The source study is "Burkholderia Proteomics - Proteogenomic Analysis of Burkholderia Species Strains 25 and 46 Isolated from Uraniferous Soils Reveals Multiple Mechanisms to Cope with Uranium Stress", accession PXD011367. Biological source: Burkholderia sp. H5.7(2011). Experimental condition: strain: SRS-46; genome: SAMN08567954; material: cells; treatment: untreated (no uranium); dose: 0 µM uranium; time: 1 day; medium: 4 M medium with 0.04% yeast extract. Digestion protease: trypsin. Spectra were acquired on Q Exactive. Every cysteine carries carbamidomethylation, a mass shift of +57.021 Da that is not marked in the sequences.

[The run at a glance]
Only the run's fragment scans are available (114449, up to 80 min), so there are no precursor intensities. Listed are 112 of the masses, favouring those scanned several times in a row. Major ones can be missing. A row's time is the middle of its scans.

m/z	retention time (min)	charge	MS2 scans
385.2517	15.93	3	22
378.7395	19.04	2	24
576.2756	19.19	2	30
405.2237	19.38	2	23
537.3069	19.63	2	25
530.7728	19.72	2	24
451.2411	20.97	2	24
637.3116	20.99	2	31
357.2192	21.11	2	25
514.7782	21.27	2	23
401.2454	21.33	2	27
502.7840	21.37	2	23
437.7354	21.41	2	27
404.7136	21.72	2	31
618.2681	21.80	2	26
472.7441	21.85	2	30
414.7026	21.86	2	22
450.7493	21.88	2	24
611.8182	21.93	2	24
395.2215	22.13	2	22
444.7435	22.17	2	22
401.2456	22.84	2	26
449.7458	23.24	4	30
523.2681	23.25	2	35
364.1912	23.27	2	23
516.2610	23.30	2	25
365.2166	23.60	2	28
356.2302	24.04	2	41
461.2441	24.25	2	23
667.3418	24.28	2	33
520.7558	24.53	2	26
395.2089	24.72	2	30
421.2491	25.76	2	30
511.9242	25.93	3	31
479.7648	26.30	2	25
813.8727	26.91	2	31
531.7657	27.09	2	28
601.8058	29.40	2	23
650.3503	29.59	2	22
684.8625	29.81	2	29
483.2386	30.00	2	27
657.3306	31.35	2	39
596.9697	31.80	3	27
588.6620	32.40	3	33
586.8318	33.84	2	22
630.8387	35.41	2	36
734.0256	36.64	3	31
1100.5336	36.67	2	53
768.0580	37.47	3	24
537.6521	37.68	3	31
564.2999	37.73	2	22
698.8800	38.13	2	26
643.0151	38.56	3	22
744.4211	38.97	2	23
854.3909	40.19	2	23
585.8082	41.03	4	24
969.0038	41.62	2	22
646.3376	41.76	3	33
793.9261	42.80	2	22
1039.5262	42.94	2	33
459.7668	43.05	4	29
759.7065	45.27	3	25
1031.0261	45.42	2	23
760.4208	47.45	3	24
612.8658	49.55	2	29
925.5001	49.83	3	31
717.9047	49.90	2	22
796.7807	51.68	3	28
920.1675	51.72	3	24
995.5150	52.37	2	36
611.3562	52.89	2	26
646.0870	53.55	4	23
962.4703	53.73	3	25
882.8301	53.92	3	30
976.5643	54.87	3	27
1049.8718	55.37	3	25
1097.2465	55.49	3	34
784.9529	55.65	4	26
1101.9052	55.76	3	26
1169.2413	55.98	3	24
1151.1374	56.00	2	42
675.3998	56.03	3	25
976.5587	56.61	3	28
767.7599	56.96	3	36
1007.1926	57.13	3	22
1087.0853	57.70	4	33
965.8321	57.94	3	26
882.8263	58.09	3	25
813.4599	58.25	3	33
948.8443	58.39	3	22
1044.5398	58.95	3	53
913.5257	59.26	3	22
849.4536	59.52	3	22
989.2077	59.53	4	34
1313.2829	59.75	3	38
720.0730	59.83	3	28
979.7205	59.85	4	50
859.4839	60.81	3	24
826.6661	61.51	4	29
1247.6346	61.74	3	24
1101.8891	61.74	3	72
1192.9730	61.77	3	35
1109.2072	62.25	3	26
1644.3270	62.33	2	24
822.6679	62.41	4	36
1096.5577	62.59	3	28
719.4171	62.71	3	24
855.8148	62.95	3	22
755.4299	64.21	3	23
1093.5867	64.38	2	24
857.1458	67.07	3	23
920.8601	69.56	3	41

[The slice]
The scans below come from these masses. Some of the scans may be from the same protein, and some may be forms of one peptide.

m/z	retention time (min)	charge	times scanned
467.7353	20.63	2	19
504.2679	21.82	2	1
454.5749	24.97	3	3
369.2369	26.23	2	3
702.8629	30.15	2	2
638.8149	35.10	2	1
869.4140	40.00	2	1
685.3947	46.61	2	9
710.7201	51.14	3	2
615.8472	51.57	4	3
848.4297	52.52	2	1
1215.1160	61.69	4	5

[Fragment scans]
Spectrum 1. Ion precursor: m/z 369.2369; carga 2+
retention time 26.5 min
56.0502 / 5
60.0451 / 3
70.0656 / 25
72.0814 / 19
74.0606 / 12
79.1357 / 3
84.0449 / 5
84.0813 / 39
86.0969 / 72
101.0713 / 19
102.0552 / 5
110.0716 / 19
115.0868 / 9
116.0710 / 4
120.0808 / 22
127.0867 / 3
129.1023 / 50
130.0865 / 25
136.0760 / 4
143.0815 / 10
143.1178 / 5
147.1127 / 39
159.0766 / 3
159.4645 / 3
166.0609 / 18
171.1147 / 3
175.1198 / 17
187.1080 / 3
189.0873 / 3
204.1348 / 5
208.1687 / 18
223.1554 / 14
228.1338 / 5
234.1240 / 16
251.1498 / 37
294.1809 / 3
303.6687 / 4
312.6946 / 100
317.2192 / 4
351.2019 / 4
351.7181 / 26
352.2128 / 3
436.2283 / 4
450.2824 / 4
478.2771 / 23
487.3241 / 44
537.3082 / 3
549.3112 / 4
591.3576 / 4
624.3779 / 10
Best candidate: LHAVVAK
Confidence: 50%
Close rivals: HIVAGLK (5%); something unlisted (45%)
More than one sequence is compatible with the scan.
Labelled peaks under the best match:
  72.0814 imm. V
  84.0813 imm. K-NH3
  86.0969 imm. L/I
  110.0716 imm. H
  129.1023 y_1-H2O
  130.0865 y_1-NH3
  147.1127 y_1
  223.1554 a_2
  251.1498 b_2
  312.6946 y_6++
  317.2192 y_3
  487.3241 y_5
  591.3576 b_6
  624.3779 y_6

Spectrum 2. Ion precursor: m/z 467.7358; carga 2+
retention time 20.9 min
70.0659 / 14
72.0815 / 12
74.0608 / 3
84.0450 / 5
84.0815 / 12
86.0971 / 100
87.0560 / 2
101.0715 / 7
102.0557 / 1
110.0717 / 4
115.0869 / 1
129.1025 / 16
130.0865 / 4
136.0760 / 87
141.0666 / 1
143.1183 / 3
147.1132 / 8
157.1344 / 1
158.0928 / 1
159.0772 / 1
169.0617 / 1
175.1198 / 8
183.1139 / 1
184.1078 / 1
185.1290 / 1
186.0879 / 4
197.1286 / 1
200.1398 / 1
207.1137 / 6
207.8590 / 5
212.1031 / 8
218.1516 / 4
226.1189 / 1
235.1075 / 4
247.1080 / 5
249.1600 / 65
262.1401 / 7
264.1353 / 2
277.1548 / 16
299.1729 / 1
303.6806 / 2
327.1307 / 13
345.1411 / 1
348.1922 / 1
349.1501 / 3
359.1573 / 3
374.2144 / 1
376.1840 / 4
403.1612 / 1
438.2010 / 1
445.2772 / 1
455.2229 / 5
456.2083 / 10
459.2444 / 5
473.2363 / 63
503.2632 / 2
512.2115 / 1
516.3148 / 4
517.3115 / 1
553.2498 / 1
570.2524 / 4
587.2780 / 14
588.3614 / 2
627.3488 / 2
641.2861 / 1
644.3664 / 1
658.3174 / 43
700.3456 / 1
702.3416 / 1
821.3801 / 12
Best candidate: LYANPNDK
Confidence: 99%
From: ABC transporter (WJ33_09160, A0A103QP50, Burkholderia ubonensis)
Labelled peaks:
  70.0659 imm. P
  84.0815 imm. K-NH3
  86.0971 imm. L/I
  87.0560 imm. N
  129.1025 y_1-H2O
  130.0865 y_1-NH3
  136.0760 imm. Y
  147.1132 y_1
  158.0928 AN-CO internal
  184.1078 NP-CO internal
  186.0879 AN internal
  207.1137 YA-CO internal
  212.1031 NP internal
  235.1075 YA internal
  249.1600 a_2
  262.1401 y_2
  277.1548 b_2
  327.1307 PND internal
  348.1922 b_3
  349.1501 YAN internal
  359.1573 y_3-NH3
  376.1840 y_3
  455.2229 y_4-H2O
  456.2083 y_4-NH3
  473.2363 y_4
  570.2524 y_5-NH3
  587.2780 y_5
  641.2861 y_6-NH3
  658.3174 y_6
  821.3801 y_7

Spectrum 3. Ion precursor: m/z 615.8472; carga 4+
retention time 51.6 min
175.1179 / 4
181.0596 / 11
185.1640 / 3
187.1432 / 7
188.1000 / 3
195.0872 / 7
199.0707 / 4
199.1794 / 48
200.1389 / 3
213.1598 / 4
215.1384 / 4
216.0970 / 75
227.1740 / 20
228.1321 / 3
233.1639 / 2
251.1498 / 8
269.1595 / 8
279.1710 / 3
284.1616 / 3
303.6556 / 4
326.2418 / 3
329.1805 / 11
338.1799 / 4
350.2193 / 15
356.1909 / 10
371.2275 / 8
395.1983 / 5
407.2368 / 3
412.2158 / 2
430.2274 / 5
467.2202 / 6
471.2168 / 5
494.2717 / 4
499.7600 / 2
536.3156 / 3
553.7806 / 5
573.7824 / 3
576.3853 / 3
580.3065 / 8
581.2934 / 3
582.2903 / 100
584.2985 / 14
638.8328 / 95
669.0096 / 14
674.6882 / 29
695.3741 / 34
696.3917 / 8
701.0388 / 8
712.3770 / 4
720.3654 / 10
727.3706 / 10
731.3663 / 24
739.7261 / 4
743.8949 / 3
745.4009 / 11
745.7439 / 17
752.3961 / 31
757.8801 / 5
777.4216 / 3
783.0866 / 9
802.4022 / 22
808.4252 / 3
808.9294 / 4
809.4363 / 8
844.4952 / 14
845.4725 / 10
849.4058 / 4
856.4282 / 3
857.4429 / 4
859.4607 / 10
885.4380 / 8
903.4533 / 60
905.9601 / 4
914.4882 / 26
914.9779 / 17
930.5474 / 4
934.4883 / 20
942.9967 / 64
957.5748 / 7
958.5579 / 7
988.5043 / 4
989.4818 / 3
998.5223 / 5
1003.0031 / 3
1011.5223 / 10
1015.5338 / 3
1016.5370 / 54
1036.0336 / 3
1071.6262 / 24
Best candidate: LLVLHGPNLNLLGTREPEVYGR
Confidence: 99%
From: 3-dehydroquinate dehydratase (aroQ, A0A2S8J307, Burkholderia cepacia)
Labelled peaks:
  175.1179 y_1
  185.1640 LV-CO internal
  195.0872 HG internal
  199.1794 a_2
  200.1389 NL-CO internal
  213.1598 LV internal
  227.1740 b_2
  228.1321 NL internal
  251.1498 LH internal
  326.2418 b_3
  350.2193 VLH internal
  395.1983 y_3
  407.2368 VLHG internal
  494.2717 y_4
  536.3156 b_10++
  553.7806 y_9++
  573.7824 y_10-NH3++
  576.3853 b_5
  582.2903 y_10++
  638.8328 y_11++
  674.6882 y_18+++
  695.3741 y_12++
  712.3770 y_19+++
  720.3654 y_6
  745.4009 y_20+++
  752.3961 y_13++
  808.9294 y_14++
  844.4952 b_8
  849.4058 y_7
  857.4429 y_15-NH3++
  905.9601 y_16-NH3++
  914.4882 y_16++
  934.4883 y_17-NH3++
  942.9967 y_17++
  957.5748 b_9
  1003.0031 y_18-NH3++
  1011.5223 y_18++
  1071.6262 b_10
Looks chimeric with: SQLTAFLDSHL [z=2] - b_2 216.0970, y_2 269.1595, b_3 329.1805, y_3 356.1909, b_4 430.2274, y_4 471.2168, y_5 584.2985, y_6 731.3663, y_7 802.4022, y_8 903.4533, y_9 1016.5370

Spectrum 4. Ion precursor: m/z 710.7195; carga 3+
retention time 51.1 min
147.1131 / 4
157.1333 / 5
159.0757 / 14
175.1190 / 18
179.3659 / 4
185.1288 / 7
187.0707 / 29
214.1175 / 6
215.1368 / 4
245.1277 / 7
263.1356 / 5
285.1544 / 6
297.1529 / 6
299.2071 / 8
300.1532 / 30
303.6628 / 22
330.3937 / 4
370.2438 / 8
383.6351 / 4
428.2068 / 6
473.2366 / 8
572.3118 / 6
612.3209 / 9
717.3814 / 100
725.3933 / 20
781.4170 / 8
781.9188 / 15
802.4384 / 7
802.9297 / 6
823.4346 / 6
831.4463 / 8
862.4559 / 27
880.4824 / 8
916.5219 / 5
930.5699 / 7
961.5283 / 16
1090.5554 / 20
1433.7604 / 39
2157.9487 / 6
Best candidate: DAIAGVGIPFVEVHLSNVHR
Confidence: 99%
From: 3-dehydroquinate dehydratase (aroQ, A0A2S8J307, Burkholderia cepacia)
Labelled peaks:
  157.1333 AI-CO internal
  159.0757 a_2
  175.1190 y_1
  185.1288 AI internal
  187.0707 b_2
  214.1175 NV internal
  245.1277 PF internal
  285.1544 AGVG internal
  300.1532 b_3
  428.2068 b_5
  473.2366 PFVE internal
  612.3209 y_5
  717.3814 y_12++
  725.3933 y_6
  802.4384 y_14++
  862.4559 y_7
  880.4824 y_16++
  961.5283 y_8
  1090.5554 y_9
  1433.7604 y_12

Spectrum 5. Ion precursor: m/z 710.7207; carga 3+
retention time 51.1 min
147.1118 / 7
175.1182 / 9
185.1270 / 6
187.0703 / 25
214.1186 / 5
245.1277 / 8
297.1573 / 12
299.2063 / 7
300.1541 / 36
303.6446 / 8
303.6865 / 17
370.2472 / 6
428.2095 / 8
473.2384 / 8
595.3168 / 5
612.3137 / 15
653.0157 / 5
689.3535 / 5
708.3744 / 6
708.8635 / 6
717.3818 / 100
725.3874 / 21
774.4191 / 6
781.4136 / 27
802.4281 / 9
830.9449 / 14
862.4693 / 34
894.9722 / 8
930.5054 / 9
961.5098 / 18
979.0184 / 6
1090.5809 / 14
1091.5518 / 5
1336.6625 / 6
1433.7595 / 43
The same precursor as scan 4 and at about the same time. Shared peaks include that scan's y_1, y_5, y_6, y_7, y_8, y_12, y_12++ and y_14++.
Best candidate: DAIAGVGIPFVEVHLSNVHR
Confidence: 99%
From: 3-dehydroquinate dehydratase (aroQ, A0A2S8J307, Burkholderia cepacia)
Labelled peaks:
  175.1182 y_1
  185.1270 AI internal
  187.0703 b_2
  214.1186 NV internal
  245.1277 PF internal
  300.1541 b_3
  428.2095 b_5
  473.2384 PFVE internal
  595.3168 y_10++
  612.3137 y_5
  708.3744 y_6-NH3
  708.8635 y_12-NH3++
  717.3818 y_12++
  725.3874 y_6
  802.4281 y_14++
  862.4693 y_7
  961.5098 y_8
  1090.5809 y_9
  1433.7595 y_12

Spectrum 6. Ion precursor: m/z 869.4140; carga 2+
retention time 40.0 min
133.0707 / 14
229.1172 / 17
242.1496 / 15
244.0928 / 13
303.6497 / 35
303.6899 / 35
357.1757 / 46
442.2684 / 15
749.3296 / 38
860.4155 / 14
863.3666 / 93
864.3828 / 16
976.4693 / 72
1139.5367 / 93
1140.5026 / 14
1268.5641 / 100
Best candidate: LDAGIEYLNGMQNGSR
Confidence: 90%
From: Porin (WM16_03030, A0A107I121, Burkholderia ubonensis)
Labelled peaks:
  229.1172 b_2
  242.1496 AGI internal
  244.0928 DAG internal
  357.1757 b_4
  749.3296 y_7
  860.4155 precursor-H2O++
  863.3666 y_8
  976.4693 y_9
  1139.5367 y_10
  1268.5641 y_11

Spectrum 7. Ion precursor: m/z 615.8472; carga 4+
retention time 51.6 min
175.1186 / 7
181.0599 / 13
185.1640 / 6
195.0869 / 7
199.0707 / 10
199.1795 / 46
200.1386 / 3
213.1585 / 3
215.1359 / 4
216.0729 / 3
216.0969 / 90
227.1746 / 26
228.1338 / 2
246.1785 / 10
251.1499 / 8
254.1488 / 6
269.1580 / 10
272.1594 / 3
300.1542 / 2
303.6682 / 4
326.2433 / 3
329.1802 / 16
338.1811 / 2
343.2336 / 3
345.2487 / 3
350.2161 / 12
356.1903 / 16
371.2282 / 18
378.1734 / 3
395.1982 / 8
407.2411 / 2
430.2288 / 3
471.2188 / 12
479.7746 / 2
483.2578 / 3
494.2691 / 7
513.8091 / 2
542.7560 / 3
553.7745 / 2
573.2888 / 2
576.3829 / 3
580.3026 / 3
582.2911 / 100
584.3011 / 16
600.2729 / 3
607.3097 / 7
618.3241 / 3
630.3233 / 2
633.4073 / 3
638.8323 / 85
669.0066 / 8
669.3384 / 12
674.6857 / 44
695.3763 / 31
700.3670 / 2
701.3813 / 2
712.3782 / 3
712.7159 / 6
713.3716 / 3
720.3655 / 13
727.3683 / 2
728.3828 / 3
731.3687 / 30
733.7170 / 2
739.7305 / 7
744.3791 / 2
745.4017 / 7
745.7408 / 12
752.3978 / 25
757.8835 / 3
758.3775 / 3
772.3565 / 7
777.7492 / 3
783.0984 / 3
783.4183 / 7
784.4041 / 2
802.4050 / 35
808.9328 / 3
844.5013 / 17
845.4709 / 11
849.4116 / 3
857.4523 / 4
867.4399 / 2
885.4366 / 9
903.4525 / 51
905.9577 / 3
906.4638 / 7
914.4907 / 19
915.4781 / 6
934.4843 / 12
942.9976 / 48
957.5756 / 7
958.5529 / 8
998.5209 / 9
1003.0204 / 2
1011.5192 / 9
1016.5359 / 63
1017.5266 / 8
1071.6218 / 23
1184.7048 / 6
The same precursor as scan 3 and at about the same time. The peaks in common include scan 3's y_13++, y_14++, y_16++, y_17++, y_18++, y_18+++, y_19+++ and y_20+++.
Best candidate: LLVLHGPNLNLLGTREPEVYGR
Confidence: 99%
From: 3-dehydroquinate dehydratase (aroQ, A0A2S8J307, Burkholderia cepacia)
Labelled peaks:
  175.1186 y_1
  185.1640 LV-CO internal
  195.0869 HG internal
  199.1795 a_2
  200.1386 NL-CO internal
  213.1585 LV internal
  227.1746 b_2
  228.1338 NL internal
  251.1499 LH internal
  254.1488 LGT-H2O internal
  272.1594 LGT internal
  326.2433 b_3
  350.2161 VLH internal
  378.1734 y_3-NH3
  395.1982 y_3
  407.2411 VLHG internal
  494.2691 y_4
  553.7745 y_9++
  573.2888 y_10-H2O++
  576.3829 b_5
  582.2911 y_10++
  630.3233 y_11-NH3++
  633.4073 b_6
  638.8323 y_11++
  674.6857 y_18+++
  695.3763 y_12++
  712.3782 y_19+++
  712.7159 y_19+++ iso1
  720.3655 y_6
  745.4017 y_20+++
  745.7408 y_20+++ iso1
  752.3978 y_13++
  783.0984 y_21+++
  808.9328 y_14++
  844.5013 b_8
  849.4116 y_7
  857.4523 y_15-NH3++
  914.4907 y_16++
  934.4843 y_17-NH3++
  942.9976 y_17++
  957.5756 b_9
  1003.0204 y_18-NH3++
  1011.5192 y_18++
  1071.6218 b_10
  1184.7048 b_11
Looks chimeric with: SQLTAFLDSHL [z=2] - b_2 216.0969, y_2 269.1580, b_3 329.1802, y_3 356.1903, b_4 430.2288, y_4 471.2188, y_5 584.3011, y_6 731.3687, y_7 802.4050, y_8 903.4525, y_9 1016.5359

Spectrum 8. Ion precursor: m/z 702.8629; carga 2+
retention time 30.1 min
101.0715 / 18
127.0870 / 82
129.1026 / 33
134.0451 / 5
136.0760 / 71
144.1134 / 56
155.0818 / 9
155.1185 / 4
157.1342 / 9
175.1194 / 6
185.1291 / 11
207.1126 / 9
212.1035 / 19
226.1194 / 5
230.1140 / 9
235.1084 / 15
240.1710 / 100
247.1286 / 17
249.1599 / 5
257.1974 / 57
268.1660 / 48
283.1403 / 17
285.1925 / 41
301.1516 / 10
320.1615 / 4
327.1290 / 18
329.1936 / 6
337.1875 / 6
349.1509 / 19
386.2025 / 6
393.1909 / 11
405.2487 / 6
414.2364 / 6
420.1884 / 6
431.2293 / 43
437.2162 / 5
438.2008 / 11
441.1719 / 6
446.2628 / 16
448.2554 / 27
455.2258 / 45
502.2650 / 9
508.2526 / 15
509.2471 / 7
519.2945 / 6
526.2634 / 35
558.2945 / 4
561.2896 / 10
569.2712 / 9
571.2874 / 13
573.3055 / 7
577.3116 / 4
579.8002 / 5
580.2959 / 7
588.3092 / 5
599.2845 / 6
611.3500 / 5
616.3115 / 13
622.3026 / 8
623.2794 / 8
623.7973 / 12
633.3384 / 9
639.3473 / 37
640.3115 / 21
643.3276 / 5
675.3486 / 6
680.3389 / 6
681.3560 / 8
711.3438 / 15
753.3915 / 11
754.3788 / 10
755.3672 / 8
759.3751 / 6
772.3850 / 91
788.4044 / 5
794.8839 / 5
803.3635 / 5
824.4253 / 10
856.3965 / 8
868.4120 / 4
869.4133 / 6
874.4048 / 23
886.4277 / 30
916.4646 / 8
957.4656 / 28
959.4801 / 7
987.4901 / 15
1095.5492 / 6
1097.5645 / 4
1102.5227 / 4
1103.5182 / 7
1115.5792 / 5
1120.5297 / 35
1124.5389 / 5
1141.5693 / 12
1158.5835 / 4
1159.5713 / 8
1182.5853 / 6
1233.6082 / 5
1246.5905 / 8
Best candidate: K[Carbamyl]LYANPNDKALD
Confidence: 85%
Close rivals: something unlisted (15%)
From: ABC transporter (WJ33_09160, A0A103QP50, Burkholderia ubonensis)
Labelled peaks:
  134.0451 y_1
  136.0760 imm. Y
  144.1134 a_1
  157.1342 AL-CO internal
  185.1291 AL internal
  207.1126 YA-CO internal
  212.1035 NP internal
  235.1084 YA internal
  247.1286 y_2
  257.1974 a_2
  268.1660 b_2-NH3
  283.1403 ANP internal
  285.1925 b_2
  327.1290 PND internal
  349.1509 YAN internal
  431.2293 b_3-NH3
  441.1719 NPND internal
  446.2628 y_4
  448.2554 b_3
  455.2258 PNDK internal
  502.2650 b_4-NH3
  519.2945 b_4
  526.2634 PNDKA internal
  561.2896 y_5
  571.2874 b_10-NH3++
  579.8002 b_10++
  616.3115 b_5-NH3
  633.3384 b_5
  639.3473 PNDKAL internal
  754.3788 y_7-H2O
  772.3850 y_7
  868.4120 y_8-H2O
  886.4277 y_8
  957.4656 y_9
  1102.5227 y_10-H2O
  1120.5297 y_10
  1141.5693 b_10-NH3
  1158.5835 b_10
  1233.6082 y_11

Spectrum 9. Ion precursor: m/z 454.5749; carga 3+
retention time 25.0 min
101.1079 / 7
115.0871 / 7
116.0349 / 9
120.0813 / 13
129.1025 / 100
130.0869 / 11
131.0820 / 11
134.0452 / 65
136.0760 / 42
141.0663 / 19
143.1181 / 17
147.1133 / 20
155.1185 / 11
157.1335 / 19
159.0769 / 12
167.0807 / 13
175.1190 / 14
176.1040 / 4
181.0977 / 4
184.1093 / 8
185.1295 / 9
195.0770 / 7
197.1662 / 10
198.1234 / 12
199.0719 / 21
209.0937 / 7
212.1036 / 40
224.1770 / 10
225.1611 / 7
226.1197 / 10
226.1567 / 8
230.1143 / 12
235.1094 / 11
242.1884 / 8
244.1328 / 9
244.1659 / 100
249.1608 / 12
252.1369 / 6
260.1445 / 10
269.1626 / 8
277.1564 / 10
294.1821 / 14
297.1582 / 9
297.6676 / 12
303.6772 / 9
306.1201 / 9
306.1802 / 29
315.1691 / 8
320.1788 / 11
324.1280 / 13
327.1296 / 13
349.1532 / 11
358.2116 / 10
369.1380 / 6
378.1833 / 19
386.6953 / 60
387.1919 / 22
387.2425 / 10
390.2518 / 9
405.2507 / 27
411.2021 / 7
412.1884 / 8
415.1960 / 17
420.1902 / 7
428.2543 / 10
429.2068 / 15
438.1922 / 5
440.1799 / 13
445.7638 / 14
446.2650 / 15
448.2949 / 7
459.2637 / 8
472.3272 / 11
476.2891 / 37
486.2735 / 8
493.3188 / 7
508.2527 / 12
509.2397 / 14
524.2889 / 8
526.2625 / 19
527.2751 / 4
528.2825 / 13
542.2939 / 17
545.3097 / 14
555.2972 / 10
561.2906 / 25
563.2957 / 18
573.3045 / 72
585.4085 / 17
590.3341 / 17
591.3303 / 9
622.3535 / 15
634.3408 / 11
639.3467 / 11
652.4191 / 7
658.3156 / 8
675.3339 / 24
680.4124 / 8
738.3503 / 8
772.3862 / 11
Compared with scan 8, this peptide measures about 43.01 Da lighter. Shared peaks include that scan's y_1, y_4, y_5 and y_7. Shifted by that mass: scan 8's b_2 to 242.1884, b_3 to 405.2507, b_4 to 476.2891, b_5 to 590.3341.
Best candidate: KLYANPNDKALD
Confidence: 99%
From: ABC transporter (WJ33_09160, A0A103QP50, Burkholderia ubonensis)
Labelled peaks:
  101.1079 a_1
  116.0349 y_1-H2O
  134.0452 y_1
  136.0760 imm. Y
  224.1770 b_2-H2O
  225.1611 b_2-NH3
  242.1884 b_2
  315.1691 DKA internal
  327.1296 PND internal
  349.1532 YAN internal
  378.1833 y_7-NH3++
  386.6953 y_7++
  387.2425 b_3-H2O
  405.2507 b_3
  428.2543 y_4-H2O
  446.2650 y_4
  448.2949 a_4
  459.2637 b_4-NH3
  476.2891 b_4
  526.2625 PNDKA internal
  561.2906 y_5
  573.3045 b_5-NH3
  590.3341 b_5
  639.3467 PNDKAL internal
  658.3156 y_6-NH3
  675.3339 y_6
  772.3862 y_7

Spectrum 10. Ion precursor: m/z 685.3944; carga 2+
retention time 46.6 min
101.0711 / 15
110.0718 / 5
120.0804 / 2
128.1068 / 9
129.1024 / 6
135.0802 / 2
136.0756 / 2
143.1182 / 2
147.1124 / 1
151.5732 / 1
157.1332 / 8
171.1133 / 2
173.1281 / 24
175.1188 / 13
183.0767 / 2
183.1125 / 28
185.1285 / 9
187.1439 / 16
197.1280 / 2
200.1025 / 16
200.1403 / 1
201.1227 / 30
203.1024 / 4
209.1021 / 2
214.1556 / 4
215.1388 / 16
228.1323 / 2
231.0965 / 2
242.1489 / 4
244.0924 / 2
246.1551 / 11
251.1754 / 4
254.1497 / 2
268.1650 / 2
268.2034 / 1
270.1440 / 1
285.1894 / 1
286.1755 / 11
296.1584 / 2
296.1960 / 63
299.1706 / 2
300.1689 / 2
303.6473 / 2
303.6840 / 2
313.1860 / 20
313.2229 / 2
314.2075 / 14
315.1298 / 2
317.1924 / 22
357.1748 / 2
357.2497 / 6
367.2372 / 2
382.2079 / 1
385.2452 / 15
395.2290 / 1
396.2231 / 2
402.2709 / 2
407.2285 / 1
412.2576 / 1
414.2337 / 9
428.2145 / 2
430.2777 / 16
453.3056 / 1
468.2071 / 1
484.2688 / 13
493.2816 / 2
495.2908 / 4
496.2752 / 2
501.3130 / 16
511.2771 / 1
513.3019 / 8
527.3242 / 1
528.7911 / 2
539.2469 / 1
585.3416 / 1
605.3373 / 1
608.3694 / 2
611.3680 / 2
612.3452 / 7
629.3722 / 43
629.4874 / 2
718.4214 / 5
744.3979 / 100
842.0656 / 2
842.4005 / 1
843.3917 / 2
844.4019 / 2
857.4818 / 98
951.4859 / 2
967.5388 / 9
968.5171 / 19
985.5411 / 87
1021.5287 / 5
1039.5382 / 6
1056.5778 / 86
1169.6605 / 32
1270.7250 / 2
Best candidate: VTLAQIDQALAAR
Confidence: 99%
From: 3-dehydroquinate dehydratase (aroQ, A0A2S8J307, Burkholderia cepacia)
Labelled peaks:
  101.0711 imm. Q
  157.1332 LA-CO internal
  173.1281 a_2
  175.1188 y_1
  183.1125 b_2-H2O
  185.1285 LA internal
  187.1439 TL-CO internal
  197.1280 TL-H2O internal
  200.1025 AQ internal
  201.1227 b_2
  214.1556 QI-CO internal
  215.1388 TL internal
  242.1489 QI internal
  244.0924 DQ internal
  246.1551 y_2
  268.1650 TLA-H2O internal
  286.1755 TLA internal
  296.1960 b_3-H2O
  300.1689 y_3-NH3
  313.1860 LAQ internal
  314.2075 b_3
  315.1298 DQA internal
  317.1924 y_3
  357.1748 QID internal
  357.2497 a_4
  367.2372 b_4-H2O
  385.2452 b_4
  414.2337 TLAQ internal
  428.2145 AQID internal
  430.2777 y_4
  484.2688 y_9-H2O++
  495.2908 b_5-H2O
  496.2752 b_5-NH3
  501.3130 y_5
  513.3019 b_5
  528.7911 y_10++
  608.3694 b_6-H2O
  612.3452 y_6-NH3
  629.3722 y_6
  744.3979 y_7
  857.4818 y_8
  967.5388 y_9-H2O
  968.5171 y_9-NH3
  985.5411 y_9
  1056.5778 y_10
  1169.6605 y_11

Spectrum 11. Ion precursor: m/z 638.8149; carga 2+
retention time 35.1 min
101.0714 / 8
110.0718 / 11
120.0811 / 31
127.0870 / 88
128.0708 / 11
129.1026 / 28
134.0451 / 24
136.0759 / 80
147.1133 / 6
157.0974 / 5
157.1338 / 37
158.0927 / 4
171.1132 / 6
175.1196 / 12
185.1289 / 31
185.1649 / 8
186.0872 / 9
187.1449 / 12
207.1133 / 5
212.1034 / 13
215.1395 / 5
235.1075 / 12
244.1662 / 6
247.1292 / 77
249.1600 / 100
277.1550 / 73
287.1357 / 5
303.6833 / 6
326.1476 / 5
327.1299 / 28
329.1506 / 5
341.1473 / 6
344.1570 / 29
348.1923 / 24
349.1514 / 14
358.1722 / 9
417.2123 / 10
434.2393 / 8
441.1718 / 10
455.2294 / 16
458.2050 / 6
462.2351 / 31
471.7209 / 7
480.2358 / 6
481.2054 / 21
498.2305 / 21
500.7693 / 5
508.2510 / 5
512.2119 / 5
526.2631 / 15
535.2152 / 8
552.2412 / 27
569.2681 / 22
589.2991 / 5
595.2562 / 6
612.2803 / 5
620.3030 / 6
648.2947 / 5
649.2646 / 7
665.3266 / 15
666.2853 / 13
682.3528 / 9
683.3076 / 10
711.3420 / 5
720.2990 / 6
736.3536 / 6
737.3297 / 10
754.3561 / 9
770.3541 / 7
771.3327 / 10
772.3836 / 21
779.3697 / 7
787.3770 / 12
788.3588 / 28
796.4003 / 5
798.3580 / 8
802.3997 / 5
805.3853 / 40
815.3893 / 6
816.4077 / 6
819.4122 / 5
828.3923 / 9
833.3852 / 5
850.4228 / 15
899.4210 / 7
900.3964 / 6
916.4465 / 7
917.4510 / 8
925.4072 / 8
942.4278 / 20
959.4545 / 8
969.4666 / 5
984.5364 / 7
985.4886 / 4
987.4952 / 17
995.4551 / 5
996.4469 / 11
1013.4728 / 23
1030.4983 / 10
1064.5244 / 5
Relative to scan 8, the neutral mass is about 128.10 Da lighter. The peaks in common include that scan's y_1 and y_2. Shifted by that mass: that scan's b_10 to 1030.4983 (b_9 here).
Best candidate: LYANPNDK[Carbamyl]ALD
Confidence: 90%
From: ABC transporter (WJ33_09160, A0A103QP50, Burkholderia ubonensis)
Labelled peaks:
  134.0451 y_1
  136.0759 imm. Y
  247.1292 y_2
  249.1600 a_2
  277.1550 b_2
  326.1476 NPN internal
  327.1299 PND internal
  348.1923 b_3
  349.1514 YAN internal
  358.1722 DK[Carbamyl]A internal
  434.2393 a_4
  441.1718 NPND internal
  462.2351 b_4
  471.7209 b_8-NH3++
  480.2358 b_8++
  498.2305 PNDK[Carbamyl] internal
  569.2681 PNDK[Carbamyl]A internal
  682.3528 PNDK[Carbamyl]AL internal
  770.3541 b_7-H2O
  771.3327 b_7-NH3
  788.3588 b_7
  798.3580 y_7-NH3
  815.3893 y_7
  942.4278 b_8-NH3
  959.4545 b_8
  1013.4728 b_9-NH3
  1030.4983 b_9

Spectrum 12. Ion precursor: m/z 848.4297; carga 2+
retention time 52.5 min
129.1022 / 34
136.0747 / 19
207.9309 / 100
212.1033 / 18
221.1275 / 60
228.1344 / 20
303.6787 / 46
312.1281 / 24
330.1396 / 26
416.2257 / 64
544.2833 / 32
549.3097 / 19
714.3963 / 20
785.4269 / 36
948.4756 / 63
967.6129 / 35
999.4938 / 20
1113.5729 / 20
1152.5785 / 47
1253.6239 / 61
Best candidate: LGGSQTGFYAGIQHLF
Confidence: 99%
From: Porin (WM16_03030, A0A107I121, Burkholderia ubonensis)
Labelled peaks:
  136.0747 imm. Y
  228.1344 b_3
  330.1396 GGSQ internal
  416.2257 y_3
  544.2833 b_6
  714.3963 y_6
  785.4269 y_7
  948.4756 y_8
  1152.5785 b_12
  1253.6239 y_11

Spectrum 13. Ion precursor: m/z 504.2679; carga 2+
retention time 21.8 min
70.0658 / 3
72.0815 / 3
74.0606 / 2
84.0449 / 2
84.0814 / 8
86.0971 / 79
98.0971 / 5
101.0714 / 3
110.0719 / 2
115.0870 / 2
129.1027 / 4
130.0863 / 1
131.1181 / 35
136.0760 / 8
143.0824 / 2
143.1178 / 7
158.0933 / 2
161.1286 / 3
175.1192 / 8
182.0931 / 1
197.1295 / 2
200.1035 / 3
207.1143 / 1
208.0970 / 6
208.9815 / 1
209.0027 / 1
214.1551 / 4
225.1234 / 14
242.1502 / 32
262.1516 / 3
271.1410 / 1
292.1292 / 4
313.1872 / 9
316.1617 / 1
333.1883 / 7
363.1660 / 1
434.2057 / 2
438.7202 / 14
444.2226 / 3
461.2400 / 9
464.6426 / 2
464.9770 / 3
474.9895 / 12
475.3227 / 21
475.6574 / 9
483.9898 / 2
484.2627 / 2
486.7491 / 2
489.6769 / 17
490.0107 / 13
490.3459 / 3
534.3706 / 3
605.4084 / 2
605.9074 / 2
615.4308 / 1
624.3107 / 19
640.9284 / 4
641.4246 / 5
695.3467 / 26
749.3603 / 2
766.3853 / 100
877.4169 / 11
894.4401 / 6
Best candidate: LQAAYQASR
Confidence: 99%
From: Porin (WM16_03030, A0A107I121, Burkholderia ubonensis)
Labelled peaks:
  84.0449 imm. Q-NH3
  86.0971 imm. L/I
  101.0714 imm. Q
  115.0870 AA-CO internal
  136.0760 imm. Y
  143.0824 AA internal
  158.0933 y_1-NH3
  175.1192 y_1
  200.1035 QA internal
  214.1551 a_2
  225.1234 b_2-NH3
  242.1502 b_2
  262.1516 y_2
  271.1410 QAA internal
  292.1292 YQ internal
  313.1872 b_3
  316.1617 y_3-NH3
  333.1883 y_3
  363.1660 AYQ internal
  434.2057 QAAY internal
  438.7202 y_8-H2O++
  444.2226 y_4-NH3
  624.3107 y_5
  695.3467 y_6
  749.3603 y_7-NH3
  766.3853 y_7
  877.4169 y_8-NH3
  894.4401 y_8

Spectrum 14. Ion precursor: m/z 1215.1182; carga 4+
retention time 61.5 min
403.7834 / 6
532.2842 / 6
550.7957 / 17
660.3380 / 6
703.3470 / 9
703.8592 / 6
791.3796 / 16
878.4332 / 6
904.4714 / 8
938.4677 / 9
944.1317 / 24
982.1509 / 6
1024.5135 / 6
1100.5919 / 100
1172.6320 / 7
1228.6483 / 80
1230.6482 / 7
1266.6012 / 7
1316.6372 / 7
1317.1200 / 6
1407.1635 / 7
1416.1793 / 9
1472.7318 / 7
Best candidate: none found

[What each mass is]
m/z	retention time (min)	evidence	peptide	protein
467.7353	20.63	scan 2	LYANPNDK	ABC transporter (A0A103QP50)
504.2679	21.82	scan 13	LQAAYQASR	Porin (A0A107I121)
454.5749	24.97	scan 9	KLYANPNDKALD	ABC transporter (A0A103QP50)
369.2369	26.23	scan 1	LHAVVAK (uncertain)	-
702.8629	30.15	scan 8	K[Carbamyl]LYANPNDKALD	ABC transporter (A0A103QP50)
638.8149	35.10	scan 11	LYANPNDK[Carbamyl]ALD	ABC transporter (A0A103QP50)
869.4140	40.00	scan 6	LDAGIEYLNGMQNGSR	Porin (A0A107I121)
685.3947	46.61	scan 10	VTLAQIDQALAAR	aroQ
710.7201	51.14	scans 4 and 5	DAIAGVGIPFVEVHLSNVHR	aroQ
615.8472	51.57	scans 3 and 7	LLVLHGPNLNLLGTREPEVYGR	aroQ
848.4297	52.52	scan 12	LGGSQTGFYAGIQHLF	Porin (A0A107I121)
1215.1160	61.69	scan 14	not assigned	-

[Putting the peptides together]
- Scans 2, 8, 9 and 11: 3 peptides of ABC transporter (WJ33_09160, A0A103QP50, Burkholderia ubonensis). These scans cover residues 286-297 of its 297 residues.
- Scans 3, 4, 5, 7 and 10: 3 peptides of 3-dehydroquinate dehydratase (aroQ, A0A2S8J307, Burkholderia cepacia). These scans cover residues 4-38 and 88-107 of its 150 residues.
- Scans 6, 12 and 13: 3 peptides of Porin (WM16_03030, A0A107I121, Burkholderia ubonensis). These scans cover residues 30-45, 238-246 and 345-360 of its 360 residues.